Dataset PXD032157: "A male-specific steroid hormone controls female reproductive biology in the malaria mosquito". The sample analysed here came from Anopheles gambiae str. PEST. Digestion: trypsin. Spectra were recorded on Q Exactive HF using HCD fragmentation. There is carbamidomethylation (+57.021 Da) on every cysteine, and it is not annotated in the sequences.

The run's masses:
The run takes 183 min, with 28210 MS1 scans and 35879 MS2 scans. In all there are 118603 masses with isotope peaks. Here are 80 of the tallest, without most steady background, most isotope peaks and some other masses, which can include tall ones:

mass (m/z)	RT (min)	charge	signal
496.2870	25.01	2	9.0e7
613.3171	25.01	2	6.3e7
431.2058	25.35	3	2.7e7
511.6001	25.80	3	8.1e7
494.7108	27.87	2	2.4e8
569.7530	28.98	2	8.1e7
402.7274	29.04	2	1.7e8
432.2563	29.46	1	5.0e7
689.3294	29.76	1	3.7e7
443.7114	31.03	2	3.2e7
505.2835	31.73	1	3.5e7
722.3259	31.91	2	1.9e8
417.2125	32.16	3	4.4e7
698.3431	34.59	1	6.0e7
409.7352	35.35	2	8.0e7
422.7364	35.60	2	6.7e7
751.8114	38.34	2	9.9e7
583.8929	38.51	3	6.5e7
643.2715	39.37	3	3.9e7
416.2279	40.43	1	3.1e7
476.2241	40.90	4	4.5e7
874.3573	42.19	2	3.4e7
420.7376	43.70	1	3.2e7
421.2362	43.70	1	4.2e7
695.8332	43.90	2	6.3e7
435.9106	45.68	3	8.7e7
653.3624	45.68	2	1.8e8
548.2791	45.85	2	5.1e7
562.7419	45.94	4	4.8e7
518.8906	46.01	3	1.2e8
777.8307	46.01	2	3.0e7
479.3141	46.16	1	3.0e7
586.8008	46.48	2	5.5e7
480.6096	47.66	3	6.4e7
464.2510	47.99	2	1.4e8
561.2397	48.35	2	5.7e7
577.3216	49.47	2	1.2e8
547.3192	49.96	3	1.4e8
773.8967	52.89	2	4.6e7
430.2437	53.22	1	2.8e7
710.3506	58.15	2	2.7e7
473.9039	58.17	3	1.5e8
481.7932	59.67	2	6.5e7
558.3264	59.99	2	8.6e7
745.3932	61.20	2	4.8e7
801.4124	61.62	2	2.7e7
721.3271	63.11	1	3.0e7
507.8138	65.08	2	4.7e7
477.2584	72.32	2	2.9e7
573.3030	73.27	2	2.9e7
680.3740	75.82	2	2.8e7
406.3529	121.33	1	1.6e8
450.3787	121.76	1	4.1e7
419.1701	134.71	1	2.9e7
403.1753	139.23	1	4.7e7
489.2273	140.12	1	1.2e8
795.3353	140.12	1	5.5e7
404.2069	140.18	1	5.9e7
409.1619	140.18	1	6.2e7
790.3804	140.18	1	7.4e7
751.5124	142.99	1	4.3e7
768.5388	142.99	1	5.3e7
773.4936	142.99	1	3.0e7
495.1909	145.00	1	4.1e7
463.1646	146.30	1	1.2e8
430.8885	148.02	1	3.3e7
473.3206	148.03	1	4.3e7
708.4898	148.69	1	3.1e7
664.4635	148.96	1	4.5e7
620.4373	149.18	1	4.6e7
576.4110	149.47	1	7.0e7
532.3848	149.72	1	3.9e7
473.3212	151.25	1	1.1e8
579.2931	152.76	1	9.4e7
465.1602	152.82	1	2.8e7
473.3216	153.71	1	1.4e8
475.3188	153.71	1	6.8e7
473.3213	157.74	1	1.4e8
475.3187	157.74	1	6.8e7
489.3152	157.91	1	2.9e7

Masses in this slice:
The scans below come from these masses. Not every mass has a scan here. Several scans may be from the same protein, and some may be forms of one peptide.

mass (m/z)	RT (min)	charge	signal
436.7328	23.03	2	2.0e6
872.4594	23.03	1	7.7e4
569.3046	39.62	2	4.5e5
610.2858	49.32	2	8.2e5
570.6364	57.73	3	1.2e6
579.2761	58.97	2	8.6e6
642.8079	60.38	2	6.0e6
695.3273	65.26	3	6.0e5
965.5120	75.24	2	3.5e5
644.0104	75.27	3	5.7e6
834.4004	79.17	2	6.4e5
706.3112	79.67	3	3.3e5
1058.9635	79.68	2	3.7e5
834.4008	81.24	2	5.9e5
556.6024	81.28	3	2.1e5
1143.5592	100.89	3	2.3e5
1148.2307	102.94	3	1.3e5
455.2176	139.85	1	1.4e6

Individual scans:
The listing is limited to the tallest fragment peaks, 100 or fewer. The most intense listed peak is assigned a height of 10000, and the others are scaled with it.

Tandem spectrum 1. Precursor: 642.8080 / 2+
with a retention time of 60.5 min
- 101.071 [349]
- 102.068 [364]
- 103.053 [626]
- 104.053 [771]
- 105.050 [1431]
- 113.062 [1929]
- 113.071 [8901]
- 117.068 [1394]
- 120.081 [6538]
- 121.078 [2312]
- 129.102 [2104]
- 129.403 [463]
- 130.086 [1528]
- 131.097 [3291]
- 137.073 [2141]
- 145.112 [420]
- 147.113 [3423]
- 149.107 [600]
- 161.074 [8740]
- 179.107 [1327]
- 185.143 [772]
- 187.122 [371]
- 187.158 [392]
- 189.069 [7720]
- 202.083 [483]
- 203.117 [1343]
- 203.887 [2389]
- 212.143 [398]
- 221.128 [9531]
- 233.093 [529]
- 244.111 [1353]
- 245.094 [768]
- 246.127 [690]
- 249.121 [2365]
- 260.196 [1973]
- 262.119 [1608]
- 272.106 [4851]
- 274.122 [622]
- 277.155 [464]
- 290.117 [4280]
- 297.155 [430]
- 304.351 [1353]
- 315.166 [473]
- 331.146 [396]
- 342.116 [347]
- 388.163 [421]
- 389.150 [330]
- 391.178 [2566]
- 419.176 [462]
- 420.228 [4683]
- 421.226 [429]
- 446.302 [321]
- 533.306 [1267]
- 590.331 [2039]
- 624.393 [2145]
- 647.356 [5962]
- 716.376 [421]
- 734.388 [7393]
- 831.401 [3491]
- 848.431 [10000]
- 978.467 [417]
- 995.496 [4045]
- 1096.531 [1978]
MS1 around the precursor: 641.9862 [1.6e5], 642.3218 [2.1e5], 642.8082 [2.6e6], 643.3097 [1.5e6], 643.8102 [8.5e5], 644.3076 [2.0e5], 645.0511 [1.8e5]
Putative IDs:
* GMTFNSGGLCLK [firm, 99%]
Source protein: Cytosol aminopeptidase (A0A1S4GWM4)
Interpreted peaks:
  848.431 y8
  221.128 TF-CO internal
  161.074 a2
  189.069 b2
  734.388 y7
  120.081 immonium F
  647.356 y6
  272.106 b3-H2O
  420.228 y3
  290.117 b3
  995.496 y9
  831.401 y8-NH3
  147.113 y1
  249.121 TF internal
  129.102 y1-H2O
  590.331 y5
  1096.531 y10
  260.196 y2
  262.119 a3
  130.086 y1-NH3
  533.306 y4
  104.053 immonium M
  246.127 LC-CO internal
  274.122 LC internal
  233.093 MT internal
  202.083 NS internal
  315.166 SGGL internal
  419.176 b4-H2O
  716.376 y7-H2O
  388.163 GGLC internal
  978.467 y9-NH3
  331.146 GLC internal

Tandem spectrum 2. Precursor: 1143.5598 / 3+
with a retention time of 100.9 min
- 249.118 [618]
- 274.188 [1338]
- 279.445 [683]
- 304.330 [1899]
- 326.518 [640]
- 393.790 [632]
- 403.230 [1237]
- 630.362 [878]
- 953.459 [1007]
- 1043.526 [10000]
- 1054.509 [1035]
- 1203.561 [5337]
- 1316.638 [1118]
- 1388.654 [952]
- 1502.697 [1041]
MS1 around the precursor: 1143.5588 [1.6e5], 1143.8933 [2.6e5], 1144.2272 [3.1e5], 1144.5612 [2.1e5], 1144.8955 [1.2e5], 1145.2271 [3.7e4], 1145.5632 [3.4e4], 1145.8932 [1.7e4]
Putative IDs:
* SLADGPGNQITPTSFAQAAVDALCPCGVNIEVR [good, 90%]
Source protein: Cytosol aminopeptidase (A0A1S4GWM4)
Interpreted peaks:
  1043.526 y9
  1203.561 y10
  274.188 y2
  403.230 y3
  1316.638 y11
  1502.697 y13
  1054.509 b11
  953.459 b10
  630.362 y5

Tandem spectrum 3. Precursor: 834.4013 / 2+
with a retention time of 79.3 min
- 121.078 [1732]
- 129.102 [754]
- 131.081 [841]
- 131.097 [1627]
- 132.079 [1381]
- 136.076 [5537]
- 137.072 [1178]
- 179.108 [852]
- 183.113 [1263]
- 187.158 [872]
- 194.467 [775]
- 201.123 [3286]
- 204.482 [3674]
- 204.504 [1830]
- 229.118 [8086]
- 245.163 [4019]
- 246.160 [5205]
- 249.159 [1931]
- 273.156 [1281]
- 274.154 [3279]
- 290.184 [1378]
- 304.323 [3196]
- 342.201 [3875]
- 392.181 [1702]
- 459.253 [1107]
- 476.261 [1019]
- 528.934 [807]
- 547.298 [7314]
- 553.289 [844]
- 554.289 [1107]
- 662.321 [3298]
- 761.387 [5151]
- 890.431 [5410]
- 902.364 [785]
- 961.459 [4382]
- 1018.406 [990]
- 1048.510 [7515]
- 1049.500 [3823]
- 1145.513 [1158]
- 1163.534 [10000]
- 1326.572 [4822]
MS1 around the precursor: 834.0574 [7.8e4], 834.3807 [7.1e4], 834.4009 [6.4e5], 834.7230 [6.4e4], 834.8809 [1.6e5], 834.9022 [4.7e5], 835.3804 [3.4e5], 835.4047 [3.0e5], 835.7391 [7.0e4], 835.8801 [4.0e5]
Putative IDs:
* LDLYDSAEVDAWTR[Methyl] [good, 90%]
Source protein: Cytosol aminopeptidase (A0A1S4GWM4)
Interpreted peaks:
  1163.534 y10
  229.118 b2
  1048.510 y9
  547.298 y4
  136.076 immonium Y
  890.431 y7
  761.387 y6
  1326.572 y11
  961.459 y8
  342.201 b3
  662.321 y5
  201.123 a2
  392.181 DLY internal
  290.184 y2
  273.156 y2-NH3
  1145.513 y10-H2O
  476.261 y3

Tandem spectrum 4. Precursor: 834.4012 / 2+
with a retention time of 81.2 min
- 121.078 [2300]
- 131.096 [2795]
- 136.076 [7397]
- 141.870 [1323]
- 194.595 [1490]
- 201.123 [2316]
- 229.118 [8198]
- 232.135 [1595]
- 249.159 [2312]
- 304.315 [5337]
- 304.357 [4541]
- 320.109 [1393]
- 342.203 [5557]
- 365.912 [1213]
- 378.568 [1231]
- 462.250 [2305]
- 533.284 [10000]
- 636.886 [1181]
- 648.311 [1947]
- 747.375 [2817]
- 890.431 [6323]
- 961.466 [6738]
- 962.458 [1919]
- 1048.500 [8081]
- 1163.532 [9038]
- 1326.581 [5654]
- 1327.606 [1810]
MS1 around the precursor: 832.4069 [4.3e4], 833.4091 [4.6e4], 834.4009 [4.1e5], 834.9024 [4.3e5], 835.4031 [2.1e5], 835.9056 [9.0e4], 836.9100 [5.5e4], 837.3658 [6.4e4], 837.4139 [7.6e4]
Same precursor as scan 3, but 2 min later. A modification may sit on another residue here, which would move the fragments between the two sites. Recurring here: that scan's b2, b3, y7, y8, y9, y10 and y11.
Putative IDs:
* LDLYDSAE[Methyl]VDAWTR [good, 90%]
Source protein: Cytosol aminopeptidase (A0A1S4GWM4)
Interpreted peaks:
  533.284 y4
  1163.532 y10
  229.118 b2
  1048.500 y9
  136.076 immonium Y
  961.466 y8
  890.431 y7
  1326.581 y11
  342.203 b3
  747.375 y6
  201.123 a2
  462.250 y3
  648.311 y5

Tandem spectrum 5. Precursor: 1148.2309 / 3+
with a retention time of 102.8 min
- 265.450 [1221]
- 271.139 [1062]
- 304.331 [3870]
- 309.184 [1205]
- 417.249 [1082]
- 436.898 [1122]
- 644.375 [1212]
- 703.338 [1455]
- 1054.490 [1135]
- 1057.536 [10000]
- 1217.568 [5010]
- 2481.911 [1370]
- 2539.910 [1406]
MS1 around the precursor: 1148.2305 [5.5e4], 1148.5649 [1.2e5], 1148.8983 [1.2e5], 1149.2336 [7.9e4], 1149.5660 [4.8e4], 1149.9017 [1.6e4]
Putative IDs:
* SLADGPGNQITPTSFAQAAVDALCPCGVNIE[Methyl]VR [speculative, 35%]
* another sequence or form [fair, 65%]
Source protein: Cytosol aminopeptidase (A0A1S4GWM4), if the peptide is right
Interpreted peaks:
  1057.536 y9
  1217.568 y10
  644.375 y5
  417.249 y3
  271.139 AQA internal

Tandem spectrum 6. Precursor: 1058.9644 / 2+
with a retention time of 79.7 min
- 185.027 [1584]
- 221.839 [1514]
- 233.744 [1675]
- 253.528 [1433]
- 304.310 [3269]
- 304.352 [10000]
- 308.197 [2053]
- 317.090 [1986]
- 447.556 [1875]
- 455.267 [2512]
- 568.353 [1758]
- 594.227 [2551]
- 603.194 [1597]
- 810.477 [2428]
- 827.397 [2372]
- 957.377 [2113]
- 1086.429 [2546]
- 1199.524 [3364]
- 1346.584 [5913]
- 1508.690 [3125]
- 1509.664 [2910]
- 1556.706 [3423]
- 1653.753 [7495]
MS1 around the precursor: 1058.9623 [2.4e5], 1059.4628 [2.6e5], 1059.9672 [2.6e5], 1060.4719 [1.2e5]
Putative IDs:
* SSCEPPIFLEISYCGDDK [good, 90%]
Source protein: Cytosol aminopeptidase (A0A1S4GWM4)
Interpreted peaks:
  1653.753 y14
  1346.584 y11
  1556.706 y13
  1199.524 y10
  594.227 y5
  1086.429 y9
  827.397 y14²⁺
  957.377 y8
  308.197 PPI internal
  317.090 b3-H2O

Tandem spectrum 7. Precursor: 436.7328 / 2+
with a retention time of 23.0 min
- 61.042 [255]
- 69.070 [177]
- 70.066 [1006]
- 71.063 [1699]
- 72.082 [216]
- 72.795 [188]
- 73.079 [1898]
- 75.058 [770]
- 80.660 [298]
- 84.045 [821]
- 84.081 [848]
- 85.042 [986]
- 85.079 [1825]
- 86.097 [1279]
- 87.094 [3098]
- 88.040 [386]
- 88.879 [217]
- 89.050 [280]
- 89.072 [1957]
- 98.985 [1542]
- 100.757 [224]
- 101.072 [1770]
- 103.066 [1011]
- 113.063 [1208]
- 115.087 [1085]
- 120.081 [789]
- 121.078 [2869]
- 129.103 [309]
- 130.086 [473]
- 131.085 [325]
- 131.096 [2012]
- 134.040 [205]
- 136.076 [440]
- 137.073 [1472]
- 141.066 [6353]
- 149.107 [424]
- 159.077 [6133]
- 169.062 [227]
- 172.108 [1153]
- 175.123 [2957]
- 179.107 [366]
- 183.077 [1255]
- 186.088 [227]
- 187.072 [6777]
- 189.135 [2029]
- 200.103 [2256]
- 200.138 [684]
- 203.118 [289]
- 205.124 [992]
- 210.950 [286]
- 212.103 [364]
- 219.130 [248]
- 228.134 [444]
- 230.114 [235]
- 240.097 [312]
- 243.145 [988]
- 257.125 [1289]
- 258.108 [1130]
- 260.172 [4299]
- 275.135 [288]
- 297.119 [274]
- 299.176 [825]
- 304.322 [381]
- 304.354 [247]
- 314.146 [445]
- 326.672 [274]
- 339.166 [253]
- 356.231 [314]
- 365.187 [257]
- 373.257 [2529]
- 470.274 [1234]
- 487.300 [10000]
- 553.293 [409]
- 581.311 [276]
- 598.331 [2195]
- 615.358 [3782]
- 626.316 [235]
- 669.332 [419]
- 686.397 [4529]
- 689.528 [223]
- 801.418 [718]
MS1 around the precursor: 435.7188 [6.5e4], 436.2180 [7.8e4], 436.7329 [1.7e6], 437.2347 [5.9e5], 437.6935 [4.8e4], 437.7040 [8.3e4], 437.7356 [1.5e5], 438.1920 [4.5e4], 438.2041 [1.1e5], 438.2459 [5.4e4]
Putative IDs:
* ADAQNLAR[Methyl] [good, 90%]
Source protein: Cytosol aminopeptidase (A0A1S4GWM4)
Interpreted peaks:
  487.300 y4
  187.072 b2
  159.077 a2
  686.397 y6
  260.172 y2
  615.358 y5
  373.257 y3
  200.103 AQ internal
  598.331 y5-NH3
  189.135 y1
  101.072 immonium Q
  86.097 immonium L/I
  470.274 y4-NH3
  172.108 y1-NH3
  258.108 b3
  243.145 y2-NH3
  84.045 immonium Q-NH3
  801.418 y7
  200.138 NL-CO internal
  314.146 AQN internal
  228.134 NL internal
  88.040 immonium D
  356.231 y3-NH3
  240.097 b3-H2O
  230.114 a3
  169.062 b2-H2O

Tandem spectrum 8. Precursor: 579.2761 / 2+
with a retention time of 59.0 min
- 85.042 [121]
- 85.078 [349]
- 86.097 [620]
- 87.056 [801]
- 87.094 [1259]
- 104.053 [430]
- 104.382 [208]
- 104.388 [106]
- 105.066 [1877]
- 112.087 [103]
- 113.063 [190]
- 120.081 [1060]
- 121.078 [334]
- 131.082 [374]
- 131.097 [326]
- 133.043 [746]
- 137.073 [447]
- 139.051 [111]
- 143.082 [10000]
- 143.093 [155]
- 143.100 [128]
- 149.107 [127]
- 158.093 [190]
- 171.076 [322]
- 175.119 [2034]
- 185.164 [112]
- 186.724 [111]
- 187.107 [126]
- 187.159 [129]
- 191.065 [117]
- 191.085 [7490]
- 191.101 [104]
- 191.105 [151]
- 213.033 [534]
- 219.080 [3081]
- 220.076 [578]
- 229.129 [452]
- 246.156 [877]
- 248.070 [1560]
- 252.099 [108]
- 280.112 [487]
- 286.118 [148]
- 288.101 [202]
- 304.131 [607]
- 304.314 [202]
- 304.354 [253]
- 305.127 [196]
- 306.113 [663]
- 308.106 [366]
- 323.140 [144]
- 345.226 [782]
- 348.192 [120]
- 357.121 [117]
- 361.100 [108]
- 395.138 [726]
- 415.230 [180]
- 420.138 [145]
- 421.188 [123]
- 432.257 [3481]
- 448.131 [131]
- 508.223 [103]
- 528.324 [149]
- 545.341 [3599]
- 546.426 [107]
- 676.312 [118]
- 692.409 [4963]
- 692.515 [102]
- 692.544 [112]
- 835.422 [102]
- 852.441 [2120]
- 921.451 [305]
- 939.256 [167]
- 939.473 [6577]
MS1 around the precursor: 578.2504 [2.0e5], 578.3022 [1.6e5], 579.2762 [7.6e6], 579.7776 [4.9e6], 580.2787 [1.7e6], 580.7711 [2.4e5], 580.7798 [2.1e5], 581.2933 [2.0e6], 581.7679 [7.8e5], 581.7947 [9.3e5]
Putative IDs:
* SMSCFLSVAR [firm, 99%]
Source protein: Cytosol aminopeptidase (A0A1S4GWM4)
Interpreted peaks:
  191.085 a2
  939.473 y8
  692.409 y6
  545.341 y5
  432.257 y4
  219.080 b2
  852.441 y7
  175.119 y1
  248.070 SC internal
  120.081 immonium F
  246.156 y2
  345.226 y3
  133.043 immonium C(cam)
  395.138 SCF internal
  306.113 b3
  86.097 immonium L/I
  220.076 SC-CO internal
  280.112 CF-CO internal
  229.129 y2-NH3
  104.053 immonium M
  308.106 CF internal
  288.101 b3-H2O
  158.093 y1-NH3
  415.230 y4-NH3
  448.131 b4-H2O
  187.107 SV internal
  421.188 CFL internal
  348.192 FLS internal
  112.087 immonium R-NH3
  508.223 SCFL internal

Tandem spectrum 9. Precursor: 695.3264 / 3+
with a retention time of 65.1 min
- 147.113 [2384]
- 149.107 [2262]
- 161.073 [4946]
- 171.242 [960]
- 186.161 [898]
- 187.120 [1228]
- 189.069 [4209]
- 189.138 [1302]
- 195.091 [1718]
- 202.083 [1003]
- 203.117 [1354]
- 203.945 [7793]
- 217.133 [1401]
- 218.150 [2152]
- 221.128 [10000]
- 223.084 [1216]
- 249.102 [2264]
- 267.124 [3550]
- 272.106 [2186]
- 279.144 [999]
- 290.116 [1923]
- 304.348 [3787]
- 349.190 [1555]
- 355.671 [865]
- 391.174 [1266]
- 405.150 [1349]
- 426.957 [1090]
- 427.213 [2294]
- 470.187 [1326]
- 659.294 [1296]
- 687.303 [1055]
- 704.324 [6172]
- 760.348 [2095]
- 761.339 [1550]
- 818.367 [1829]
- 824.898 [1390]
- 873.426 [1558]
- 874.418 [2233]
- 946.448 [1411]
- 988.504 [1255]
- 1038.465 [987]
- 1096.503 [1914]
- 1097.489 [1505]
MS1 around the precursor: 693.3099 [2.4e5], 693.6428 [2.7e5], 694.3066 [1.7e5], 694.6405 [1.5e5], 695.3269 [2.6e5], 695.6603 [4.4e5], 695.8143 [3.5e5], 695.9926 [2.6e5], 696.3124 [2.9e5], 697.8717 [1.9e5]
Putative IDs:
* GMTFNSGGLCLKNPE[Methyl]DMAK [speculative, 30%]
* GMTFNSGGLCLKNPED[Methyl]MAK [speculative, 10%]
* another sequence or form [tentative, 60%]
The site of the modification is ambiguous.
Source protein: Cytosol aminopeptidase (A0A1S4GWM4), if the peptide is right
Interpreted peaks for the leading candidate:
  704.324 y6
  161.073 a2
  189.069 b2
  147.113 y1
  272.106 b3-H2O
  218.150 y2
  290.116 b3
  818.367 y7
  349.190 y3
  946.448 y8
  470.187 NPE[Methyl]D internal
  687.303 y6-NH3
  202.083 SGG internal

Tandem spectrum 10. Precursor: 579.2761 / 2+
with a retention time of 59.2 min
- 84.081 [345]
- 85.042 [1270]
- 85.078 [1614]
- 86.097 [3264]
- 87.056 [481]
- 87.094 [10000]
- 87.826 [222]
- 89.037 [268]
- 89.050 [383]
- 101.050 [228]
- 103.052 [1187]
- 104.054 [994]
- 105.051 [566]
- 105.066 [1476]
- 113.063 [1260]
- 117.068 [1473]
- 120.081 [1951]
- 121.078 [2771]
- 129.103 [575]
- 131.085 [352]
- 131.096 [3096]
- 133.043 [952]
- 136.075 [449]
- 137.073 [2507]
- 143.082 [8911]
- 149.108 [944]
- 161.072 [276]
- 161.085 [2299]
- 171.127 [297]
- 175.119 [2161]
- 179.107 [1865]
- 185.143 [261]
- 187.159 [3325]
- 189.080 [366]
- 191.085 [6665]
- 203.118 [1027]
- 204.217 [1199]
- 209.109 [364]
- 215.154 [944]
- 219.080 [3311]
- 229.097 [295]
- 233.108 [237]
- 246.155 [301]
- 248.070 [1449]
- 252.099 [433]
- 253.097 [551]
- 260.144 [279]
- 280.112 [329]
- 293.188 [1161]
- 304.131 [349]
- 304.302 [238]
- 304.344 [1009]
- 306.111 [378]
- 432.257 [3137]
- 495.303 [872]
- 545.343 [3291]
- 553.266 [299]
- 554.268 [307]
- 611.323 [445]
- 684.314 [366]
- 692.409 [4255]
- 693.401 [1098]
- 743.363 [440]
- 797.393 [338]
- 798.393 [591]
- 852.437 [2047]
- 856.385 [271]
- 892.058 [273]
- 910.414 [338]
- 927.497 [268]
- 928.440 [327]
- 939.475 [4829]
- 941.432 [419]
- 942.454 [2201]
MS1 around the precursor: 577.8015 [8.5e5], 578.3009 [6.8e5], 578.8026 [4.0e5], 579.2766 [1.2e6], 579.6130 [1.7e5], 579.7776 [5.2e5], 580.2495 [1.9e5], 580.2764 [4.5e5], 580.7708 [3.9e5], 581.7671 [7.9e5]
Same precursor as scan 8 and at about the same time. Shared peaks include that scan's b3, y1, y2, y4, y5, y6, y7 and y8.
Putative IDs:
* SMSCFLSVAR [firm, 99%]
Source protein: Cytosol aminopeptidase (A0A1S4GWM4)
Interpreted peaks:
  191.085 a2
  939.475 y8
  692.409 y6
  219.080 b2
  545.343 y5
  86.097 immonium L/I
  432.257 y4
  175.119 y1
  852.437 y7
  120.081 immonium F
  104.054 immonium M
  133.043 immonium C(cam)
  306.111 b3
  246.155 y2

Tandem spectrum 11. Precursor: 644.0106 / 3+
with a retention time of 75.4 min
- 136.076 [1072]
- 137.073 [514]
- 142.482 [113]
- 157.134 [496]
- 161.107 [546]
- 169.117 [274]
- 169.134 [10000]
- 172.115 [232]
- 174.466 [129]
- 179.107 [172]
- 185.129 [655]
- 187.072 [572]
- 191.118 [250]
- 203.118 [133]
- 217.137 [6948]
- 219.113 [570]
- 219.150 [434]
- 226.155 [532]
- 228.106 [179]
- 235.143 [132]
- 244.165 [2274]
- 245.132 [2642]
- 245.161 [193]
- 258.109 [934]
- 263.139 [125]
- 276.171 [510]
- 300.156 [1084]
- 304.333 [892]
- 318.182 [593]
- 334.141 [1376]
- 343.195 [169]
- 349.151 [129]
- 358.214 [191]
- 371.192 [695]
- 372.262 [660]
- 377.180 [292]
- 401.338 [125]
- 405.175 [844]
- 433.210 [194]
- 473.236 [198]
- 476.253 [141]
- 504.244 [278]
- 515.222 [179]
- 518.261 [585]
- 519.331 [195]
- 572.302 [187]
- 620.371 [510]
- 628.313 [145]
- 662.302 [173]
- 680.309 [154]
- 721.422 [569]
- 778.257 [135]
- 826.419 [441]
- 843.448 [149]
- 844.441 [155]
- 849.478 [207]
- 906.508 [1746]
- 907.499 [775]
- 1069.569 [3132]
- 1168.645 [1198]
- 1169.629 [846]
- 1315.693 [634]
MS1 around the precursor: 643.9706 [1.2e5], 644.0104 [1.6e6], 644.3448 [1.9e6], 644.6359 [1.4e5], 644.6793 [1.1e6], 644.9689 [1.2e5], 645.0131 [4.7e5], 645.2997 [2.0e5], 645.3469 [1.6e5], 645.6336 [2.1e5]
Putative IDs:
* LMLADAFVYGQTTFKPK [firm, 99%]
Source protein: Cytosol aminopeptidase (A0A1S4GWM4)
Interpreted peaks:
  217.137 a2
  1069.569 y9
  245.132 b2
  244.165 y2
  906.508 y8
  334.141 DAF internal
  1168.645 y10
  300.156 LAD internal
  136.076 immonium Y
  258.109 ADA internal
  405.175 ADAF internal
  371.192 LADA internal
  372.262 y3
  185.129 LA internal
  1315.693 y11
  318.182 AFV internal
  187.072 AD internal
  219.113 AF internal
  721.422 y6
  226.155 y2-H2O
  276.171 FK internal
  620.371 y5
  157.134 LA-CO internal
  191.118 AF-CO internal
  849.478 y7
  519.331 y4
  433.210 DAFV internal
  358.214 b3
  843.448 y15²⁺
  235.143 VY-CO internal
  349.151 YGQ internal
  263.139 VY internal

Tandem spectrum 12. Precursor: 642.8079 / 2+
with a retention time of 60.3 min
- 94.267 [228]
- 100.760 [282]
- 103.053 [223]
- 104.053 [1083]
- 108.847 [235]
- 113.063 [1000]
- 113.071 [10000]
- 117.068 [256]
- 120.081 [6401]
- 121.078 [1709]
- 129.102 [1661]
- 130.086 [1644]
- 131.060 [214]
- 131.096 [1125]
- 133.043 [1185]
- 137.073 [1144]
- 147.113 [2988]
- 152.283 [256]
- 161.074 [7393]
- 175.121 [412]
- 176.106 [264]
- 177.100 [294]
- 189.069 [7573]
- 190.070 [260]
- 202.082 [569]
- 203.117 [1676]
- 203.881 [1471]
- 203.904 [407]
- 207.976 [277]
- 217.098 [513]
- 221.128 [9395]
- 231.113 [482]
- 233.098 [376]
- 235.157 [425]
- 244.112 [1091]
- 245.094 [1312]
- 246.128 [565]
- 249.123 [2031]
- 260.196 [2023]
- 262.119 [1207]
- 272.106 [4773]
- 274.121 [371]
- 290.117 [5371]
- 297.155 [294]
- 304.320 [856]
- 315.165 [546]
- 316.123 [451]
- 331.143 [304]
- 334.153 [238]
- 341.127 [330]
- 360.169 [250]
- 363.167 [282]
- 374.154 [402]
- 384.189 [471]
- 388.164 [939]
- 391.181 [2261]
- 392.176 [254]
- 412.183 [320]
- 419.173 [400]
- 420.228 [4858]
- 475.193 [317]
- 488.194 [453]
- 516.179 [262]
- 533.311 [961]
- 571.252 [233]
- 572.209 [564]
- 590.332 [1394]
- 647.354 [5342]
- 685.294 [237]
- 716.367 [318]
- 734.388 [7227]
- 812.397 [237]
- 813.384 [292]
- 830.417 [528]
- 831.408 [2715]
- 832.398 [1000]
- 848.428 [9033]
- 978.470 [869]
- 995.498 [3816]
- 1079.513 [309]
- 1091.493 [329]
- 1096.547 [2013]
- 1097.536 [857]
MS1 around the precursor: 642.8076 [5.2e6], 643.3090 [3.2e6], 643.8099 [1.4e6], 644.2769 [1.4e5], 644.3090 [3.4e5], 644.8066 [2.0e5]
The same precursor as scan 1 and at about the same time. Shared peaks include that scan's y3, y4, y5, y6, y7, y8, y9 and y10.
Putative IDs:
* GMTFNSGGLCLK [firm, 99%]
Source protein: Cytosol aminopeptidase (A0A1S4GWM4)
Interpreted peaks:
  221.128 TF-CO internal
  848.428 y8
  189.069 b2
  161.074 a2
  734.388 y7
  120.081 immonium F
  290.117 b3
  647.354 y6
  420.228 y3
  272.106 b3-H2O
  995.498 y9
  147.113 y1
  831.408 y8-NH3
  249.123 TF internal
  260.196 y2
  1096.547 y10
  129.102 y1-H2O
  130.086 y1-NH3
  590.332 y5
  262.119 a3
  133.043 immonium C(cam)
  104.053 immonium M
  533.311 y4
  388.164 GGLC internal
  978.470 y9-NH3
  202.082 NS internal
  246.128 LC-CO internal
  315.165 SGGL internal
  830.417 y8-H2O
  231.113 TF-H2O internal
  316.123 NSGG internal
  419.173 b4-H2O
  274.121 LC internal
  1079.513 y10-NH3
  331.143 GLC internal
  363.167 TFN internal
  190.070 b2 M+1

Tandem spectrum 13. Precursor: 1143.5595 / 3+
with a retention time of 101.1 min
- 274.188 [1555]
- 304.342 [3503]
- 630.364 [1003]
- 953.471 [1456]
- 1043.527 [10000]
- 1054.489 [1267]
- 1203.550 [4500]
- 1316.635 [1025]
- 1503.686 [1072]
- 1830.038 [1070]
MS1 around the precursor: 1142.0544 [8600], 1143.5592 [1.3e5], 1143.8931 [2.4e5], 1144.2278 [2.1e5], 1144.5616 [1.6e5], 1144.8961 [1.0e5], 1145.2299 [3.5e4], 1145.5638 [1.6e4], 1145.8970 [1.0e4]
Same precursor as scan 2 and at about the same time. The peaks in common include scan 2's b10, y2, y5, y9, y10 and y11.
Putative IDs:
* SLADGPGNQITPTSFAQAAVDALCPCGVNIEVR [tentative, 60%]
* another sequence or form [tentative, 40%]
Source protein: Cytosol aminopeptidase (A0A1S4GWM4), if the peptide is right
Interpreted peaks:
  1043.527 y9
  1203.550 y10
  274.188 y2
  953.471 b10
  1316.635 y11
  630.364 y5

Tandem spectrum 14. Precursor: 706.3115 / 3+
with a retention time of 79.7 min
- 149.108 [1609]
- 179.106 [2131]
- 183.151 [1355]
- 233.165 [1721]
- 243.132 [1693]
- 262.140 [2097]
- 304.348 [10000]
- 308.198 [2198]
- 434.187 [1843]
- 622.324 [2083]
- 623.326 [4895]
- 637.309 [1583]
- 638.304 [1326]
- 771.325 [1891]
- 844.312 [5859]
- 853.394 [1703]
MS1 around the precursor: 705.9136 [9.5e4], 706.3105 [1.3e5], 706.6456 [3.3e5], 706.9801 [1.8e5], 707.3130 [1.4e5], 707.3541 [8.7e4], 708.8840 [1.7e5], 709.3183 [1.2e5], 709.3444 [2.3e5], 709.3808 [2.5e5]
Putative IDs:
* SSCEPPIFLEISYCGDDK [tentative, 60%]
* another sequence or form [tentative, 40%]
Source protein: Cytosol aminopeptidase (A0A1S4GWM4), if the peptide is right
Interpreted peaks:
  844.312 y7
  308.198 PPI internal
  262.140 y2
  771.325 b7
  434.187 y4

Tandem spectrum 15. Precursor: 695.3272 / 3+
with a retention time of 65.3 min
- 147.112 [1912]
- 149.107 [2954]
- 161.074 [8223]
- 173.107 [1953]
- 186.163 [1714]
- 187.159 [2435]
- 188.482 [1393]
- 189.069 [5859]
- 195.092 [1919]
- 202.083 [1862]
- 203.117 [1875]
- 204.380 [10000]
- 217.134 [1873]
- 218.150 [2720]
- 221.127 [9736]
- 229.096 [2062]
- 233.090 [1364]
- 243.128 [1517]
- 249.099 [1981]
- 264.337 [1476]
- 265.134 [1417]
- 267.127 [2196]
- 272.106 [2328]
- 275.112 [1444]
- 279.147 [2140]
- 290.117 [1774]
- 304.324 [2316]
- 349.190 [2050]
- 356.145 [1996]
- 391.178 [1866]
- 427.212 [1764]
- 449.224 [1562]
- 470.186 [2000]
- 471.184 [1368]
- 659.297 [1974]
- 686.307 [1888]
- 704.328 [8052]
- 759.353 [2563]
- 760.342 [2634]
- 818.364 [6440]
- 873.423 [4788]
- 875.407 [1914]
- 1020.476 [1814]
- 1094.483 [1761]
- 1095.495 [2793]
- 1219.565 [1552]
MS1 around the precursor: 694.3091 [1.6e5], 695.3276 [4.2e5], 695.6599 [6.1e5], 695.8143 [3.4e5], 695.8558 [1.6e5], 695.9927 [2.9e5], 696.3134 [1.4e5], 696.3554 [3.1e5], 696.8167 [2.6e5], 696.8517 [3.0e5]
Putative IDs:
* GMTFNSGGLCLKNPE[Methyl]DMAK [speculative, 30%]
* GMTFNSGGLCLKNPED[Methyl]MAK [speculative, 10%]
* another sequence or form [tentative, 60%]
The site of the modification is ambiguous.
Source protein: Cytosol aminopeptidase (A0A1S4GWM4), if the peptide is right
Interpreted peaks for the leading candidate:
  161.074 a2
  704.328 y6
  818.364 y7
  189.069 b2
  218.150 y2
  272.106 b3-H2O
  349.190 y3
  470.186 NPE[Methyl]D internal
  356.145 PE[Methyl]D internal
  147.112 y1
  202.083 SGG internal
  290.117 b3
  1219.565 y10

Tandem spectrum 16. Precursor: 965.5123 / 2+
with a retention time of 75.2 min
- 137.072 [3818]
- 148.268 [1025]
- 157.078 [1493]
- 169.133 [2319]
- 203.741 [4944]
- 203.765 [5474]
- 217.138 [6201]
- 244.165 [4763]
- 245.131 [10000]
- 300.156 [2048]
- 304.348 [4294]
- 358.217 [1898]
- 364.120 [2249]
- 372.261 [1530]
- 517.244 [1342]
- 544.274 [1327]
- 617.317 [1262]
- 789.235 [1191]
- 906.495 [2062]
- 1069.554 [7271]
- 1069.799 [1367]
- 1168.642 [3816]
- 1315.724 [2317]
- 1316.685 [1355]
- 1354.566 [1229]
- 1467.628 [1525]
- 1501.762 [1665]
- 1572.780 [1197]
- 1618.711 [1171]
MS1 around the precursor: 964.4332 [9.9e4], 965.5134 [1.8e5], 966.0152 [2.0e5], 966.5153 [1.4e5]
The same neutral mass as scan 11, in a different charge state and at about the same time. Shared peaks include that scan's b2, b3, y2, y3, y8, y9 and y10.
Putative IDs:
* LMLADAFVYGQTTFKPK [firm, 99%]
Source protein: Cytosol aminopeptidase (A0A1S4GWM4)
Interpreted peaks:
  245.131 b2
  1069.554 y9
  217.138 a2
  244.165 y2
  1168.642 y10
  1315.724 y11
  906.495 y8
  300.156 LAD internal
  358.217 b3
  1501.762 y13
  372.261 y3
  544.274 b5
  1572.780 y14

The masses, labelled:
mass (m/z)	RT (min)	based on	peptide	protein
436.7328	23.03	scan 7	ADAQNLAR[Methyl]	Cytosol aminopeptidase (A0A1S4GWM4)
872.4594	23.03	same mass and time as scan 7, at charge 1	ADAQNLAR[Methyl]	Cytosol aminopeptidase (A0A1S4GWM4)
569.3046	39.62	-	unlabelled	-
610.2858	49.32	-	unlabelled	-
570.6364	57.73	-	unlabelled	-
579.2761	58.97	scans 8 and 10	SMSCFLSVAR	Cytosol aminopeptidase (A0A1S4GWM4)
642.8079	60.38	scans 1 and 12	GMTFNSGGLCLK	Cytosol aminopeptidase (A0A1S4GWM4)
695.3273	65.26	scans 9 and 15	GMTFNSGGLCLKNPE[Methyl]DMAK (only a guess)	Cytosol aminopeptidase (A0A1S4GWM4), if the peptide is right
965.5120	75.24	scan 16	LMLADAFVYGQTTFKPK	Cytosol aminopeptidase (A0A1S4GWM4)
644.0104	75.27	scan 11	LMLADAFVYGQTTFKPK	Cytosol aminopeptidase (A0A1S4GWM4)
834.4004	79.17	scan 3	LDLYDSAEVDAWTR[Methyl]	Cytosol aminopeptidase (A0A1S4GWM4)
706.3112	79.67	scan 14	SSCEPPIFLEISYCGDDK (uncertain)	Cytosol aminopeptidase (A0A1S4GWM4), if the peptide is right
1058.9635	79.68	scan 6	SSCEPPIFLEISYCGDDK	Cytosol aminopeptidase (A0A1S4GWM4)
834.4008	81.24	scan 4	LDLYDSAE[Methyl]VDAWTR	Cytosol aminopeptidase (A0A1S4GWM4)
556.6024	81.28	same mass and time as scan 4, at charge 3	LDLYDSAE[Methyl]VDAWTR	Cytosol aminopeptidase (A0A1S4GWM4)
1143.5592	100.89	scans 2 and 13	SLADGPGNQITPTSFAQAAVDALCPCGVNIEVR	Cytosol aminopeptidase (A0A1S4GWM4)
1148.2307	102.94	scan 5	SLADGPGNQITPTSFAQAAVDALCPCGVNIE[Methyl]VR (only a guess)	Cytosol aminopeptidase (A0A1S4GWM4), if the peptide is right
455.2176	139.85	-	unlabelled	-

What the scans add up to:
- Scans 1, 2, 3, 4, 6, 7, 8, 10, 11, 12 and 16: 7 peptides of Cytosol aminopeptidase (A0A1S4GWM4). These scans cover residues 178-191, 196-236, 245-272, 283-294 and 369-385 of its 532 residues. Scans 5, 9, 13, 14 and 15 may belong here too.